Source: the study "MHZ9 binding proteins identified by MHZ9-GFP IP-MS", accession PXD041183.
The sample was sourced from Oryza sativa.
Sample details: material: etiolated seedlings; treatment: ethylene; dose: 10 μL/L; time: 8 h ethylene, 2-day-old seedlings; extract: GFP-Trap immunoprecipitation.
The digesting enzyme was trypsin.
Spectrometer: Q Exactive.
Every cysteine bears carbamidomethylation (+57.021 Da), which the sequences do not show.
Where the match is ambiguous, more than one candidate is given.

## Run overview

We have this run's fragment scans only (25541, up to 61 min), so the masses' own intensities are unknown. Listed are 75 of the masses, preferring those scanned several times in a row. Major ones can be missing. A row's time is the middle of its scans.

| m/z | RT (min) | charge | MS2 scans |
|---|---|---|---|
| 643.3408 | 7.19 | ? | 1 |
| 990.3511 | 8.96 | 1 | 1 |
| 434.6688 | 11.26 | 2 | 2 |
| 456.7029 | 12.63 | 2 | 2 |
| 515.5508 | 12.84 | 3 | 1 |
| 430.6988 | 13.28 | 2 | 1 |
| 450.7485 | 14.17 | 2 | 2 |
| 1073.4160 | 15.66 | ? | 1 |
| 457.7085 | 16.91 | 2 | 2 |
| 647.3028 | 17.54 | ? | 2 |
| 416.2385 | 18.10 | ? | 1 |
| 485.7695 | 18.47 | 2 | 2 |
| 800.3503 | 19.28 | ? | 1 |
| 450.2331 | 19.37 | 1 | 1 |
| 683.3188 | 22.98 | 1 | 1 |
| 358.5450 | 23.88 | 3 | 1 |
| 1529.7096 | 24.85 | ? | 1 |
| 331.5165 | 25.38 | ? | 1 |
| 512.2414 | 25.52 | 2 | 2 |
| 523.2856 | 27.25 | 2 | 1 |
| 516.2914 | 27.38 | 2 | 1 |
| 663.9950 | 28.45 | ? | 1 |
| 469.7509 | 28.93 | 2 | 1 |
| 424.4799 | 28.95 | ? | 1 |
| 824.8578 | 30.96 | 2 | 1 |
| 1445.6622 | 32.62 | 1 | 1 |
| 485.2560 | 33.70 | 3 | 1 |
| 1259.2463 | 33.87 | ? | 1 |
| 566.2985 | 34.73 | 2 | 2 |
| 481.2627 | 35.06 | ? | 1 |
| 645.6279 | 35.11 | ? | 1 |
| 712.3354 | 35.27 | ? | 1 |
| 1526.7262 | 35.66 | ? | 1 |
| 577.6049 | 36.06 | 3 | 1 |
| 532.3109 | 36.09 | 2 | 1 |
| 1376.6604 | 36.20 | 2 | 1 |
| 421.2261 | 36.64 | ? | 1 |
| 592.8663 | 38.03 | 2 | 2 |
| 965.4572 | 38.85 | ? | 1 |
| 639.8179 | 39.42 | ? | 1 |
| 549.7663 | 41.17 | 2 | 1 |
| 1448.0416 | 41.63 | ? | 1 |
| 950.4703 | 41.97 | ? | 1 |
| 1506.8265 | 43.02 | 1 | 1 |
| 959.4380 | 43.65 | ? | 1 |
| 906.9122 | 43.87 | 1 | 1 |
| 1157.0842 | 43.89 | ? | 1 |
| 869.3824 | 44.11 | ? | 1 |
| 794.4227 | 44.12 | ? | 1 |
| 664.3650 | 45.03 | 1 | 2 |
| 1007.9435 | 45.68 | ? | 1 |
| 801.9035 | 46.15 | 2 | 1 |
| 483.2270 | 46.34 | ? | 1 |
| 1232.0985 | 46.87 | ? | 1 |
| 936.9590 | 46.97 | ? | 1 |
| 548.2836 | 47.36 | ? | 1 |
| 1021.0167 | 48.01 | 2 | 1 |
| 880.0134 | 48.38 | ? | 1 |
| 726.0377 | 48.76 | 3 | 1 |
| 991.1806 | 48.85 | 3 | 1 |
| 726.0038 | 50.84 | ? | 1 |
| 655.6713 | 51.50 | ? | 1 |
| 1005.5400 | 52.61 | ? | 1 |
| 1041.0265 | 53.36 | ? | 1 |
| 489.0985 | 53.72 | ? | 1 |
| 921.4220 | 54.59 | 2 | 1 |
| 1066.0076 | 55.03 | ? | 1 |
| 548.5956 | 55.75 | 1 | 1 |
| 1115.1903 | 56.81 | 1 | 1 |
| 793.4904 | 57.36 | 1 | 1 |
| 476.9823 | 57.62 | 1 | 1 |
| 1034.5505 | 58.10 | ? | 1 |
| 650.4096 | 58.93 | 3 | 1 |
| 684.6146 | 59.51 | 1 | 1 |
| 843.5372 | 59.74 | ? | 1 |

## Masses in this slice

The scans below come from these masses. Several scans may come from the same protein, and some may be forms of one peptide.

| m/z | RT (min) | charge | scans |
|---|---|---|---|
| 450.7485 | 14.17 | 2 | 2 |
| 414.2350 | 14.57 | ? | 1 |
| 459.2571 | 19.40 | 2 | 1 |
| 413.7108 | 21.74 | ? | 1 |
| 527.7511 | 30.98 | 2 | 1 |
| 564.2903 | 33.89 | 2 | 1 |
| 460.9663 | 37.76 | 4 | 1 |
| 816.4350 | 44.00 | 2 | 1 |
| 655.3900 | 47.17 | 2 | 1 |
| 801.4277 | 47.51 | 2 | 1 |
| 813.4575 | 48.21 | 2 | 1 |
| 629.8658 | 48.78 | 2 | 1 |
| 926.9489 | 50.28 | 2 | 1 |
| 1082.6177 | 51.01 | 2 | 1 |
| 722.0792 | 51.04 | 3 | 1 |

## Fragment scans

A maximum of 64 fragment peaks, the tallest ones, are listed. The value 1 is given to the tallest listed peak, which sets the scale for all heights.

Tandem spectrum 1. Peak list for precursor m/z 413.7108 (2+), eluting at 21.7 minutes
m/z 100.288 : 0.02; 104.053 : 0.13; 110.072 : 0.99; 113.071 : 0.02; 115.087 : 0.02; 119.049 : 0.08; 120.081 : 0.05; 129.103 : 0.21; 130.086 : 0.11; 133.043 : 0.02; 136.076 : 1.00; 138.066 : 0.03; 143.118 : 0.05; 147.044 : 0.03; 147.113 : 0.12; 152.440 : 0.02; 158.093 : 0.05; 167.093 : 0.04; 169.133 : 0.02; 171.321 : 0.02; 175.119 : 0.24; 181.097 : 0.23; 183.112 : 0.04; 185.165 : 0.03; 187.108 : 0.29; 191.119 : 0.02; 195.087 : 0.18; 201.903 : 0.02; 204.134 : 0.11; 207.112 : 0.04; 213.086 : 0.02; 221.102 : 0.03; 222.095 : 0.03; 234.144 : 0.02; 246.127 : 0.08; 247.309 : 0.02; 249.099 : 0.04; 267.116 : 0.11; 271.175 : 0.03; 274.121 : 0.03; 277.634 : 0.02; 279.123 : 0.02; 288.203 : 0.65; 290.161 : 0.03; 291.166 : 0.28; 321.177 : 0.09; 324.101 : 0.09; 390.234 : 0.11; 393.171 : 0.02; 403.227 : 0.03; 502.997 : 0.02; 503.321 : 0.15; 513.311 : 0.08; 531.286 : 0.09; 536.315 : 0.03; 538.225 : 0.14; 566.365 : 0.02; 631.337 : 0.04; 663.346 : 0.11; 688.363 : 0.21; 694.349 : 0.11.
Proposed peptide: YCIVSGK - almost certain, 99%
Protein: 3-oxoacyl-[acyl-carrier-protein] synthase (Os06g0196600, A0A0P0WU44)
Fragment matches: 129.103 y1-H2O | 130.086 y1-NH3 | 133.043 Imm-C(cam) | 136.076 Imm-Y | 147.113 y1 | 187.108 y2-NH3 | 204.134 y2 | 291.166 y3 | 324.101 b2 | 390.234 y4 | 503.321 y5 | 663.346 y6

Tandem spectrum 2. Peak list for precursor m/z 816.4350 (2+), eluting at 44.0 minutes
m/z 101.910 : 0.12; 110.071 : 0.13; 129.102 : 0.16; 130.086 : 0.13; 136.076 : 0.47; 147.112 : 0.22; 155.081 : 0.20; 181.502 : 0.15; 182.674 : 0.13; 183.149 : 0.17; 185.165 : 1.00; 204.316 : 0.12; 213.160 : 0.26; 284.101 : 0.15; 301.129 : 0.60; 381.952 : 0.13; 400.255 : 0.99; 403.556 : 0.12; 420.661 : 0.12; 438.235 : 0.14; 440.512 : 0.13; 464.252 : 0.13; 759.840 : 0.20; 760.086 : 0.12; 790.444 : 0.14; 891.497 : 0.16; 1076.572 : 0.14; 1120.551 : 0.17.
Proposed peptide: IVGDQDLTYNIPGVK - highly likely, 90%
Protein: AB hydrolase-1 domain-containing protein (OsJ_01142, A2ZRD9)
Fragment matches: 129.102 y1-H2O | 130.086 y1-NH3 | 136.076 Imm-Y | 147.112 y1 | 155.081 internal PG | 185.165 a2 | 213.160 b2 | 400.255 y4 | 790.444 y7 | 891.497 y8

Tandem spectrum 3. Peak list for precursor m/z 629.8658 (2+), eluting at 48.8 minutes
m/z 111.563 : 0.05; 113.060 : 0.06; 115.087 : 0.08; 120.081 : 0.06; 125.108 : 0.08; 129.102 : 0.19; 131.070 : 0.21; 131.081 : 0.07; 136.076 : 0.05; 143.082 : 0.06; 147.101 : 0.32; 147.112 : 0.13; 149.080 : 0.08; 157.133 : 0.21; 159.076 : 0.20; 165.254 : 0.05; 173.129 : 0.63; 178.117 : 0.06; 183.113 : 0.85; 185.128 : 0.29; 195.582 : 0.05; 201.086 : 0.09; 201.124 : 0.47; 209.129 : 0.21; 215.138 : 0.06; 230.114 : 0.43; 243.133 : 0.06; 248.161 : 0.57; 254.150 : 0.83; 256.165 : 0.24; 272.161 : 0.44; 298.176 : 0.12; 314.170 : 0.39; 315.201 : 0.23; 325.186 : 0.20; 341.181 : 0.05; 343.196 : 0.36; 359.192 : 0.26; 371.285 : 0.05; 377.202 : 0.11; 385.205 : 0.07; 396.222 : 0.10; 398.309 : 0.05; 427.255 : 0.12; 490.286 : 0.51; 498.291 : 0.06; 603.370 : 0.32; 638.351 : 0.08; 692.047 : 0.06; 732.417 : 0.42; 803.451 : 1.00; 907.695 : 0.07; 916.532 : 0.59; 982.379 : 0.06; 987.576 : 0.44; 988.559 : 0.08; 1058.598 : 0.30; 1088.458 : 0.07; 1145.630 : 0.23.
Proposed peptide: LSAALAEILETK - almost certain, 99%
Protein: L-dopachrome isomerase (Os06g0699500, Q0D9T7)
Fragment matches: 115.087 internal AA-CO | 129.102 y1-H2O | 131.081 internal SA-CO | 143.082 internal AA | 147.112 y1 | 157.133 internal AL-CO | 159.076 internal SA | 173.129 a2 | 183.113 b2-H2O | 185.128 internal AL | 201.086 internal AE | 201.124 b2 | 215.138 internal EI-CO | 230.114 internal SAA | 243.133 internal EI | 248.161 y2 | 254.150 b3-H2O | 256.165 internal AAL | 272.161 b3 | 314.170 internal LAE | 315.201 a4 | 325.186 b4-H2O | 343.196 b4 | 359.192 y3-H2O | 377.202 y3 | 385.205 internal ALAE | 427.255 internal LAEI | 490.286 y4 | 603.370 y5 | 638.351 b7-H2O | 732.417 y6 | 803.451 y7 | 916.532 y8 | 987.576 y9 | 1058.598 y10 | 1145.630 y11

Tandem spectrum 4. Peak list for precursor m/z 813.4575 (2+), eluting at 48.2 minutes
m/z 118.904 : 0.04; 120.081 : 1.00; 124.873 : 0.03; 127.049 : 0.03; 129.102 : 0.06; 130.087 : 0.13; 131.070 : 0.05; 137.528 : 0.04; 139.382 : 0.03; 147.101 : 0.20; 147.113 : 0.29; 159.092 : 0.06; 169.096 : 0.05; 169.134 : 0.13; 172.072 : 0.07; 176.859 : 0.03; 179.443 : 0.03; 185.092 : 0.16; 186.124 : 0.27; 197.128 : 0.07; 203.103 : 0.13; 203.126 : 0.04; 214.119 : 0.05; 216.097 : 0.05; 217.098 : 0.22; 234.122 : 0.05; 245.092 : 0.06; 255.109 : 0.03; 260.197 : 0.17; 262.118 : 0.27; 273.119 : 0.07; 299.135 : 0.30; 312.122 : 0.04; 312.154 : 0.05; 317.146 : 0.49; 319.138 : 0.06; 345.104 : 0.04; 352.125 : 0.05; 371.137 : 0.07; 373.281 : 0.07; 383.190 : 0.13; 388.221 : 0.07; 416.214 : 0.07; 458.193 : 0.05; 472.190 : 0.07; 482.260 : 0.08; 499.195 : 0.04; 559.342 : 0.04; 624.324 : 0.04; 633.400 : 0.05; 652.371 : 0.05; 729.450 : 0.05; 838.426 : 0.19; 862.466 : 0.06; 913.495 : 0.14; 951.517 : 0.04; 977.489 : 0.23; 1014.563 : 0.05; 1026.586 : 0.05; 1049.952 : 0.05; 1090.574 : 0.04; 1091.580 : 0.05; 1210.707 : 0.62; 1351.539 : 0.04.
Proposed peptide: TTNVPVDAVVAADIIK - almost certain, 99%
Protein: L-dopachrome isomerase (Os06g0699500, Q0D9T7)
Fragment matches: 129.102 y1-H2O | 130.087 y1-NH3 | 147.113 y1 | 185.092 b2-H2O | 203.103 b2 | 260.197 y2 | 299.135 b3-H2O | 312.154 internal PVD | 317.146 b3 | 373.281 y3 | 383.190 internal PVDA | 388.221 a4 | 416.214 b4 | 482.260 internal PVDAV | 559.342 y5 | 729.450 y7 | 1210.707 y12

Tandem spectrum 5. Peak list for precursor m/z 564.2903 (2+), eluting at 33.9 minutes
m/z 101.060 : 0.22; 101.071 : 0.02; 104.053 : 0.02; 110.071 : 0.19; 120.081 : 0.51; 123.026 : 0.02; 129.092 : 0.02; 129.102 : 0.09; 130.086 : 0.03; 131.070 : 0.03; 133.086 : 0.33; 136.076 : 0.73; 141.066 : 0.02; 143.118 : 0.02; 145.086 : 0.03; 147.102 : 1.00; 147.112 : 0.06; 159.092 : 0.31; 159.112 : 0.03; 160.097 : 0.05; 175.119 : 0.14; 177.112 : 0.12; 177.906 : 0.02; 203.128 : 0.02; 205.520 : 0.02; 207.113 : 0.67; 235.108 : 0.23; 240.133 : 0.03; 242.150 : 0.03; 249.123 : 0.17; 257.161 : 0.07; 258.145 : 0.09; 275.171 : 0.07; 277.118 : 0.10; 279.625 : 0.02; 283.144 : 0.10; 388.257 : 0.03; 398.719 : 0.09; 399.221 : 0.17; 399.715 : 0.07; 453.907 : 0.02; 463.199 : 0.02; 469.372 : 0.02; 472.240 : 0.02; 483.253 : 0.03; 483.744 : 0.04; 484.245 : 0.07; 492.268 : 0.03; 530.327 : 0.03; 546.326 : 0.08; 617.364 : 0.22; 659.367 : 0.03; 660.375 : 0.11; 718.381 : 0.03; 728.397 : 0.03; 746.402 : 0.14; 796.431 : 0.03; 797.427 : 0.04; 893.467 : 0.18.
Proposed peptide: AYFEASALQK - almost certain, 99%
Protein: Methylthioribose kinase 1 (MTK1, Q7XR61) (or a close relative)
Fragment matches: 101.071 Imm-Q | 120.081 Imm-F | 129.102 y1-H2O | 130.086 y1-NH3 | 136.076 Imm-Y | 147.112 y1 | 207.113 a2 | 235.108 b2 | 242.150 internal LQ | 249.123 internal FE-CO | 257.161 y2-H2O | 258.145 y2-NH3 | 275.171 y2 | 277.118 internal FE | 388.257 y3 | 546.326 y5 | 617.364 y6 | 728.397 y7-H2O | 746.402 y7 | 893.467 y8

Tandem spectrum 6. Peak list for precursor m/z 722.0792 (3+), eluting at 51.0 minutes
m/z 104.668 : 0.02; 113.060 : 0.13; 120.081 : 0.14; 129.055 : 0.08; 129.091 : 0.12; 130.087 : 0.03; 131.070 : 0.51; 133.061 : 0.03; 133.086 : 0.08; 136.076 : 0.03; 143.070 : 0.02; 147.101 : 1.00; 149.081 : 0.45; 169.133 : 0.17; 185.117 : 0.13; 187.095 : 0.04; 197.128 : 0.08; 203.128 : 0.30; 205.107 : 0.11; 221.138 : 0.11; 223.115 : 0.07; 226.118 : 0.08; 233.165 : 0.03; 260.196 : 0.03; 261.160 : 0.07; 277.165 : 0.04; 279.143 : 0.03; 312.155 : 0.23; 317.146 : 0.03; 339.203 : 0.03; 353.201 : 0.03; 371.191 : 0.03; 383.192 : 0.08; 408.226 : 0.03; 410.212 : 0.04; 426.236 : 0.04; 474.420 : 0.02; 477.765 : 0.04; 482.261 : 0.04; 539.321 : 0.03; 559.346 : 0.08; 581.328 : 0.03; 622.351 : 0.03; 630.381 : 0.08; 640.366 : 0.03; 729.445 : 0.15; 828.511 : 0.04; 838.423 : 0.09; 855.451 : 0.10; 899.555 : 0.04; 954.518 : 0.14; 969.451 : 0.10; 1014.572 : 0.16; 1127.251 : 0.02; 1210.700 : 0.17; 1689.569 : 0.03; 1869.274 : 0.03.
Against scan 4, the neutral mass is about 538.32 Da heavier. The peaks in common include that scan's y2, y5, y7 and y12. Shifted by that mass: that scan's b3 to 855.451 (b8 here), b4 to 954.518 (b9 here).
Proposed peptide: PQLSLTTNVPVDAVVAADIIK - almost certain, 99%
Protein: L-dopachrome isomerase (Os06g0699500, Q0D9T7)
Fragment matches: 130.087 y1-NH3 | 226.118 b2 | 260.196 y2 | 312.155 internal PVD | 317.146 internal TTN | 339.203 b3 | 371.191 internal AADI | 383.192 internal PVDA | 408.226 b4-H2O | 426.236 b4 | 482.261 internal PVDAV | 539.321 b5 | 559.346 y5 | 581.328 internal PVDAVV | 622.351 b6-H2O | 630.381 y6 | 640.366 b6 | 729.445 y7 | 828.511 y8 | 838.423 b8-NH3 | 855.451 b8 | 899.555 y9 | 954.518 b9 | 1014.572 y10 | 1210.700 y12

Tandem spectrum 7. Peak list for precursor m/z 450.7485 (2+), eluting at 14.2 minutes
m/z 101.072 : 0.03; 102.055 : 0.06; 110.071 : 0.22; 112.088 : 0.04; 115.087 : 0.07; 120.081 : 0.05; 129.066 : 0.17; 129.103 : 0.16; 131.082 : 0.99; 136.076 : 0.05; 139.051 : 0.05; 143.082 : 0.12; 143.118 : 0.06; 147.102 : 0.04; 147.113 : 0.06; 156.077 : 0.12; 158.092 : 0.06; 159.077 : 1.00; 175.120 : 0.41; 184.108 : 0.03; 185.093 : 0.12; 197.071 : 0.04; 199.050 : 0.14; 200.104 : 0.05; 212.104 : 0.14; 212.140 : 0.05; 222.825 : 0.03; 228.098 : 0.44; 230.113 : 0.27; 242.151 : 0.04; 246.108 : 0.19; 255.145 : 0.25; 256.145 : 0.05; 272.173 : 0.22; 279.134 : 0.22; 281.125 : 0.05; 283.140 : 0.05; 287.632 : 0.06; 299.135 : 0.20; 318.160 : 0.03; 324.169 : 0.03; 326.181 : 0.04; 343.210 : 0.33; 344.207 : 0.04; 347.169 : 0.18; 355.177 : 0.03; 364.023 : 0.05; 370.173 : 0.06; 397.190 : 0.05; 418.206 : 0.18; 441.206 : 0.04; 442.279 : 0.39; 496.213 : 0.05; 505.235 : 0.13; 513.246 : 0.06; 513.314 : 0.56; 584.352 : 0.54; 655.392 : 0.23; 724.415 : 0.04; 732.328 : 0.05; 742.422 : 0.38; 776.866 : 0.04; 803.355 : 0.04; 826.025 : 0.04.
Proposed peptide: SASAAAVAPR - almost certain, 99%
Protein: 3-oxoacyl-[acyl-carrier-protein] synthase (Os06g0196600, A0A0P0WU44)
Fragment matches: 112.088 Imm-R-NH3 | 115.087 internal AA-CO | 131.082 a2 | 143.082 internal AA | 158.092 y1-NH3 | 159.077 b2 | 175.120 y1 | 212.104 internal ASA-H2O | 228.098 b3-H2O | 230.113 internal ASA | 242.151 internal AAV | 246.108 b3 | 255.145 y2-NH3 | 272.173 y2 | 299.135 b4-H2O | 326.181 y3-NH3 | 343.210 y3 | 370.173 b5-H2O | 441.206 b6-H2O | 442.279 y4 | 513.314 y5 | 584.352 y6 | 655.392 y7 | 724.415 y8-H2O | 742.422 y8

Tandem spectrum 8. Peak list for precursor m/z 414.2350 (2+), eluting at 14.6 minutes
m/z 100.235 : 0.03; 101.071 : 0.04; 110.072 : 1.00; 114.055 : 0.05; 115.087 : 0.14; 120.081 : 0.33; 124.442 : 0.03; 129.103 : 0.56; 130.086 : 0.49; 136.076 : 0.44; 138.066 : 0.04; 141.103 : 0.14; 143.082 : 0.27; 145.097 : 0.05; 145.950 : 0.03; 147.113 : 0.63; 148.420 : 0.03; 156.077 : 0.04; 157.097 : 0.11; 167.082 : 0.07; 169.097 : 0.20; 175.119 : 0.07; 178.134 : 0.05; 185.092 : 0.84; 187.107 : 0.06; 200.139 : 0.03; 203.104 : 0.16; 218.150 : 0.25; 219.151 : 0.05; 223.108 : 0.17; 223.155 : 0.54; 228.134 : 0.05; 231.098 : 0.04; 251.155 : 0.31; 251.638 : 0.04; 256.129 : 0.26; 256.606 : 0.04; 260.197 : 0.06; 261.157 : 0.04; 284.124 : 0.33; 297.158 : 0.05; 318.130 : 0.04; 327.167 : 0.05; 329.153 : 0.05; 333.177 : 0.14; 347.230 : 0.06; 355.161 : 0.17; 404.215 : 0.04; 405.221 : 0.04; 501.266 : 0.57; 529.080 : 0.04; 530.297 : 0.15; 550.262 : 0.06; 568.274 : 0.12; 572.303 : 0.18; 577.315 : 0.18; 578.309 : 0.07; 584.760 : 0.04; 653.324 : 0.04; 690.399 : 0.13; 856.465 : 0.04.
Proposed peptide: HITESLK - almost certain, 99%
Protein: Os01g0142200 protein (Os01g0142200, A0A0P0UY35)
Fragment matches: 110.072 Imm-H | 129.103 y1-H2O | 130.086 y1-NH3 | 147.113 y1 | 223.155 a2 | 260.197 y2 | 318.130 internal TES | 347.230 y3 | 550.262 b5-H2O | 568.274 b5 | 577.315 y5 | 690.399 y6

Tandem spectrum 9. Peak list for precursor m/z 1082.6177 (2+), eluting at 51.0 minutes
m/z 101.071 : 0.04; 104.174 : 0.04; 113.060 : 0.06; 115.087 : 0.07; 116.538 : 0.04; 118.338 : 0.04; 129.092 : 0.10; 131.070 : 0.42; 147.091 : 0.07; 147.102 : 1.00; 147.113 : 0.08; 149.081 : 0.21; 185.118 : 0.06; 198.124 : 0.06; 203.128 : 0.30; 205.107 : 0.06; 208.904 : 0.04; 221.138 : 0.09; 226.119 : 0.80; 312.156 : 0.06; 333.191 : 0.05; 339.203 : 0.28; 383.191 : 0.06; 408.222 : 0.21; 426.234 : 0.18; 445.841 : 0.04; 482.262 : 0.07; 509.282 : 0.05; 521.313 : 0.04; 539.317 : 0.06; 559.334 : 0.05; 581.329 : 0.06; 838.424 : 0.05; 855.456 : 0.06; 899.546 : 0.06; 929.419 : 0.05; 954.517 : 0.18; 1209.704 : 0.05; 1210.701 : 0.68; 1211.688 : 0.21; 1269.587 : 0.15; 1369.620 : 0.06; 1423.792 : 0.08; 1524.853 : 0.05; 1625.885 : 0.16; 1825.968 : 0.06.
The same neutral mass as scan 6, in a different charge state and at about the same time. The peaks in common include scan 6's b3, b4, b5, b8, b9, y5, y9 and y12.
Proposed peptide: PQLSLTTNVPVDAVVAADIIK - almost certain, 99%
Protein: L-dopachrome isomerase (Os06g0699500, Q0D9T7)
Fragment matches: 101.071 Imm-Q | 147.113 y1 | 198.124 a2 | 226.119 b2 | 312.156 internal PVD | 339.203 b3 | 383.191 internal PVDA | 408.222 b4-H2O | 426.234 b4 | 482.262 internal PVDAV | 521.313 b5-H2O | 539.317 b5 | 559.334 y5 | 581.329 internal PVDAVV | 838.424 b8-NH3 | 855.456 b8 | 899.546 y9 | 954.517 b9 | 1210.701 y12 | 1423.792 y14 | 1524.853 y15 | 1625.885 y16

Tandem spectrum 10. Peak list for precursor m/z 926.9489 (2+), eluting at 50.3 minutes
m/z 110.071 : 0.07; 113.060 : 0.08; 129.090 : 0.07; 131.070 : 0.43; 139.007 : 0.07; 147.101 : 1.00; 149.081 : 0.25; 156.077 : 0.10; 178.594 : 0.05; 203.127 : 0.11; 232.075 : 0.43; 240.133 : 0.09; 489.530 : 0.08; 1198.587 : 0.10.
Proposed peptide: ACVPNLEDVVIMEGVAH - about even, 60%
Protein: AB hydrolase-1 domain-containing protein (OsJ_01142, A2ZRD9), if the peptide is right
Fragment matches: 110.071 Imm-H | 156.077 y1 | 232.075 b2 | 1198.587 y11

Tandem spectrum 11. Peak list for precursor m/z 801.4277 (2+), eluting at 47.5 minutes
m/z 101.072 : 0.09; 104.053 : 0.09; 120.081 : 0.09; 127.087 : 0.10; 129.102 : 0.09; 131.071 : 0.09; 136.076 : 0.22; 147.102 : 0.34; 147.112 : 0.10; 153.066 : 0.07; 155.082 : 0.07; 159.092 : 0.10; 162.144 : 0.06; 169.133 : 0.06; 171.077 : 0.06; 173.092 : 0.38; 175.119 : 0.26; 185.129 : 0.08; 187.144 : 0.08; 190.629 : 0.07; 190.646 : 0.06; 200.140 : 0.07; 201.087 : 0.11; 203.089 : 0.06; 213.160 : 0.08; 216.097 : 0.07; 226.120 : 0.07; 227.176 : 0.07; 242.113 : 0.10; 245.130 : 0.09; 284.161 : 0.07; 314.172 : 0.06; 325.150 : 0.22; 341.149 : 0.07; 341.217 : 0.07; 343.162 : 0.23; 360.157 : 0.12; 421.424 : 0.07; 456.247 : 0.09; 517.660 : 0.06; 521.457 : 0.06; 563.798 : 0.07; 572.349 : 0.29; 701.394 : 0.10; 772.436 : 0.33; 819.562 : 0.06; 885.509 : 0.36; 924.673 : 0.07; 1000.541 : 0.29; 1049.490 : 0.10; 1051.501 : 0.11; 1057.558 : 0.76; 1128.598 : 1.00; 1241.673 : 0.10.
Proposed peptide: ATSTLAGDLAEVNAIR - almost certain, 99%
Protein: 3-oxoacyl-[acyl-carrier-protein] synthase (Os06g0196600, A0A0P0WU44)
Fragment matches: 155.082 b2-H2O | 173.092 b2 | 175.119 y1 | 185.129 internal LA | 201.087 internal AE | 242.113 b3-H2O | 314.172 internal LAE | 343.162 b4-H2O | 456.247 b5-H2O | 572.349 y5 | 701.394 y6 | 772.436 y7 | 885.509 y8 | 1000.541 y9 | 1057.558 y10 | 1128.598 y11 | 1241.673 y12

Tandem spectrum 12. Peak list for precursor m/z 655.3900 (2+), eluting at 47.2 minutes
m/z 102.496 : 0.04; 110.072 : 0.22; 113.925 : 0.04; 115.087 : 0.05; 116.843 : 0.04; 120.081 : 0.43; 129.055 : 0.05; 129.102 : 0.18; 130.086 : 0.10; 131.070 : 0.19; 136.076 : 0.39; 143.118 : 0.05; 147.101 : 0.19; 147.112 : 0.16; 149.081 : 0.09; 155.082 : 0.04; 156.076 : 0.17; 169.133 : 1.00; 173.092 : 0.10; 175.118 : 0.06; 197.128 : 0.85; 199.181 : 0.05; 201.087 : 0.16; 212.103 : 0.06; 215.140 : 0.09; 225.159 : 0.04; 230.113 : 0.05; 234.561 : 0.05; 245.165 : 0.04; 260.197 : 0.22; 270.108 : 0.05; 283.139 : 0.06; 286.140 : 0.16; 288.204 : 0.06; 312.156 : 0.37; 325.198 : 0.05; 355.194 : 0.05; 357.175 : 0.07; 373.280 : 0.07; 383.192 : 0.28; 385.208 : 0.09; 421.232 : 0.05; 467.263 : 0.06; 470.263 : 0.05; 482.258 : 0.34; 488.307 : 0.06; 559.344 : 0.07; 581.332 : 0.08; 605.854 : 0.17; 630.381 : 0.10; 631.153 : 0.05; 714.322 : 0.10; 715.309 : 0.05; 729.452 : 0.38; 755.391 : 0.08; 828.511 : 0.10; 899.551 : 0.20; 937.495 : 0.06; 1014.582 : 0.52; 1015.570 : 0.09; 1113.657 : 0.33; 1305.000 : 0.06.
Against scan 4, this peptide measures about 316.13 Da lighter. The peaks in common include scan 4's y1, y2, y3, y5 and y7.
Proposed peptide: VPVDAVVAADIIK - almost certain, 99%
Protein: L-dopachrome isomerase (Os06g0699500, Q0D9T7)
Fragment matches: 129.102 y1-H2O | 130.086 y1-NH3 | 147.112 y1 | 169.133 a2 | 197.128 b2 | 260.197 y2 | 286.140 internal VDA | 312.156 internal PVD | 357.175 internal VAAD | 373.280 y3 | 383.192 internal PVDA | 385.208 internal VDAV | 482.258 b5 | 488.307 y4 | 559.344 y5 | 581.332 b6 | 605.854 y12^2 | 630.381 y6 | 729.452 y7 | 828.511 y8 | 899.551 y9 | 937.495 b10 | 1014.582 y10 | 1113.657 y11

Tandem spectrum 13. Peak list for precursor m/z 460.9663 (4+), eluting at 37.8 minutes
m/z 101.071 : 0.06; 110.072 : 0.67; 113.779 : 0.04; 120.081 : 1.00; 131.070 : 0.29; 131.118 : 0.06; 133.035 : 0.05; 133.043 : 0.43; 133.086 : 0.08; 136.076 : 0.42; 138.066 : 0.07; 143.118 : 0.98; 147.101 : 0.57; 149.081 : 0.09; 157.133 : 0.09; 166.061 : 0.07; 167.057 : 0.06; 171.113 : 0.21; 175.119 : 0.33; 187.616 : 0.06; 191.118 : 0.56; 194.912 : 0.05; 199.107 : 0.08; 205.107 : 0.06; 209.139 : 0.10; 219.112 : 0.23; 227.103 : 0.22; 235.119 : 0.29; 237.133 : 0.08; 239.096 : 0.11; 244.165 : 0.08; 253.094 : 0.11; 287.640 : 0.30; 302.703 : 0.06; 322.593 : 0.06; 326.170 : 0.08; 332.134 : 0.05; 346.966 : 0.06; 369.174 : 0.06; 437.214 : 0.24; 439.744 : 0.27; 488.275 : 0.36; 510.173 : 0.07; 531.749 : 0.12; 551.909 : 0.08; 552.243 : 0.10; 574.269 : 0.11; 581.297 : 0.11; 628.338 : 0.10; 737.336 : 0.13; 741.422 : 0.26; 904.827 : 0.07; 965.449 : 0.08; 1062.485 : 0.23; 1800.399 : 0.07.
Proposed peptide: GLCPDHVPEVYHFDR - almost certain, 99%
Protein: Methylthioribose kinase 1 (MTK1, Q7XR61)
Fragment matches: 110.072 Imm-H | 120.081 Imm-F | 133.043 Imm-C(cam) | 136.076 Imm-Y | 143.118 a2 | 171.113 b2 | 175.119 y1 | 199.107 internal PE-CO | 209.139 internal HV-CO | 219.112 y3^2 | 227.103 internal PE | 237.133 internal HV | 253.094 internal DH | 287.640 y4^2 | 326.170 internal VPE | 369.174 y5^2 | 437.214 y3 | 510.173 internal CPDH | 531.749 y8^2 | 574.269 y4 | 581.297 y9^2 | 737.336 y5 | 965.449 y7 | 1062.485 y8

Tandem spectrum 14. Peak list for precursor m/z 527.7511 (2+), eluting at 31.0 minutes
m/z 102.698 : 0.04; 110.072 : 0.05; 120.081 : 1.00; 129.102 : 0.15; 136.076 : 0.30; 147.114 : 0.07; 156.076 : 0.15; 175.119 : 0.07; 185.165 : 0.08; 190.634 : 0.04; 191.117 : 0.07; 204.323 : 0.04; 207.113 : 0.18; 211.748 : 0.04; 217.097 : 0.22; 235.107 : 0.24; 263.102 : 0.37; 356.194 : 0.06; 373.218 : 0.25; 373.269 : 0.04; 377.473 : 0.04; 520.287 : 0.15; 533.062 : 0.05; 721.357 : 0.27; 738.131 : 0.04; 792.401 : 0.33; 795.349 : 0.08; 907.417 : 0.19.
Proposed peptide: FDASNFPTR - almost certain, 99%
Protein: 3-oxoacyl-[acyl-carrier-protein] synthase (Os06g0196600, A0A0P0WU44)
Fragment matches: 120.081 Imm-F | 175.119 y1 | 235.107 a2 | 263.102 b2 | 356.194 y3-NH3 | 373.218 y3 | 520.287 y4 | 721.357 y6 | 792.401 y7 | 907.417 y8

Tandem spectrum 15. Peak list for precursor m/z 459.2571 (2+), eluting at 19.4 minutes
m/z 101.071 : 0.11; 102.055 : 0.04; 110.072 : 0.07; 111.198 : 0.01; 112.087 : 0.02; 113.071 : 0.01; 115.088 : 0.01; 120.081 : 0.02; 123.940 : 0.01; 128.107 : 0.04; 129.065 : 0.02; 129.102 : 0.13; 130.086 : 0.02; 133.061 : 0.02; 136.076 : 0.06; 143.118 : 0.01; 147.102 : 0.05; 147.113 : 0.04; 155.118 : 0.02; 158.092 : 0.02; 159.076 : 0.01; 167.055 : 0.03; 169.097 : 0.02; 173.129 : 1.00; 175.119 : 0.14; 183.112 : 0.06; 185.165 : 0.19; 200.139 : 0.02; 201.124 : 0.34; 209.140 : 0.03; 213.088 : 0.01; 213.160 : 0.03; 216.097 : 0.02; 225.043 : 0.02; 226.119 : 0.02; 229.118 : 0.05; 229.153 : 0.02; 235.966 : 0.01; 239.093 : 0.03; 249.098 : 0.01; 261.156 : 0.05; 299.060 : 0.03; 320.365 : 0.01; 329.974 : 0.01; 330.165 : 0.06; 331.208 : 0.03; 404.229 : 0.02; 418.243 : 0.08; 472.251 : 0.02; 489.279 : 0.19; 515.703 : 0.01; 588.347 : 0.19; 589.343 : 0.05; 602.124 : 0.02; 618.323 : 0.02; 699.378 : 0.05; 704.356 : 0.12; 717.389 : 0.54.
Proposed peptide: TVEVASGVR - almost certain, 99%
Protein: AB hydrolase-1 domain-containing protein (OsJ_01142, A2ZRD9)
Fragment matches: 102.055 Imm-E | 112.087 Imm-R-NH3 | 158.092 y1-NH3 | 159.076 internal AS | 173.129 a2 | 175.119 y1 | 183.112 b2-H2O | 201.124 b2 | 216.097 internal ASG | 229.118 internal VE | 330.165 b3 | 331.208 y3 | 418.243 y4 | 472.251 y5-NH3 | 489.279 y5 | 588.347 y6 | 699.378 y7-H2O | 717.389 y7

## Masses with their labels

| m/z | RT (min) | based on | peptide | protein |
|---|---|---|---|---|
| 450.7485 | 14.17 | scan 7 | SASAAAVAPR | 3-oxoacyl-[acyl-carrier-protein] synthase (A0A0P0WU44) |
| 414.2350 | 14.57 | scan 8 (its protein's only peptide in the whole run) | HITESLK | Os01g0142200 protein (A0A0P0UY35) (rests on one peptide) |
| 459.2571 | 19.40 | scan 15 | TVEVASGVR | AB hydrolase-1 domain-containing protein (A2ZRD9) |
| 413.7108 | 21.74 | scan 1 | YCIVSGK | 3-oxoacyl-[acyl-carrier-protein] synthase (A0A0P0WU44) |
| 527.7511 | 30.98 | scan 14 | FDASNFPTR | 3-oxoacyl-[acyl-carrier-protein] synthase (A0A0P0WU44) |
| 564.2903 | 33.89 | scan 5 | AYFEASALQK | MTK1 (or a close relative) |
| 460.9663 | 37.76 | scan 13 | GLCPDHVPEVYHFDR | MTK1 |
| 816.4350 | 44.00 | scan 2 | IVGDQDLTYNIPGVK | AB hydrolase-1 domain-containing protein (A2ZRD9) |
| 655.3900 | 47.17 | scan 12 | VPVDAVVAADIIK | L-dopachrome isomerase (Q0D9T7) |
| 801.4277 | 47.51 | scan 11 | ATSTLAGDLAEVNAIR | 3-oxoacyl-[acyl-carrier-protein] synthase (A0A0P0WU44) |
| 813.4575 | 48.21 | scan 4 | TTNVPVDAVVAADIIK | L-dopachrome isomerase (Q0D9T7) |
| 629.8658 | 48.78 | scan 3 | LSAALAEILETK | L-dopachrome isomerase (Q0D9T7) |
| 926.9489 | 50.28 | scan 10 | ACVPNLEDVVIMEGVAH (uncertain) | AB hydrolase-1 domain-containing protein (A2ZRD9), if the peptide is right |
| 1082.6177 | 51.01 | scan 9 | PQLSLTTNVPVDAVVAADIIK | L-dopachrome isomerase (Q0D9T7) |
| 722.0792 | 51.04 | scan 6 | PQLSLTTNVPVDAVVAADIIK | L-dopachrome isomerase (Q0D9T7) |

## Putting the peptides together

- Scans 1, 7, 11 and 14: 4 peptides of 3-oxoacyl-[acyl-carrier-protein] synthase (Os06g0196600, A0A0P0WU44). These scans cover residues 35-44, 88-96, 124-130 and 357-372 of its 465 residues.
- Scans 2 and 15: 2 peptides of AB hydrolase-1 domain-containing protein (OsJ_01142, A2ZRD9). These scans cover residues 10-18 and 305-319 of its 366 residues. Scan 10 may belong here too.
- Scans 3, 4, 6, 9 and 12: 4 peptides of L-dopachrome isomerase (Os06g0699500, Q0D9T7). These scans cover residues 2-22 and 77-88 of its 115 residues.
- Scans 5 and 13: 2 peptides of Methylthioribose kinase 1 (MTK1, Q7XR61). These scans cover residues 91-100 and 103-117 of its 430 residues. 1 of the peptides could also come from a close relative.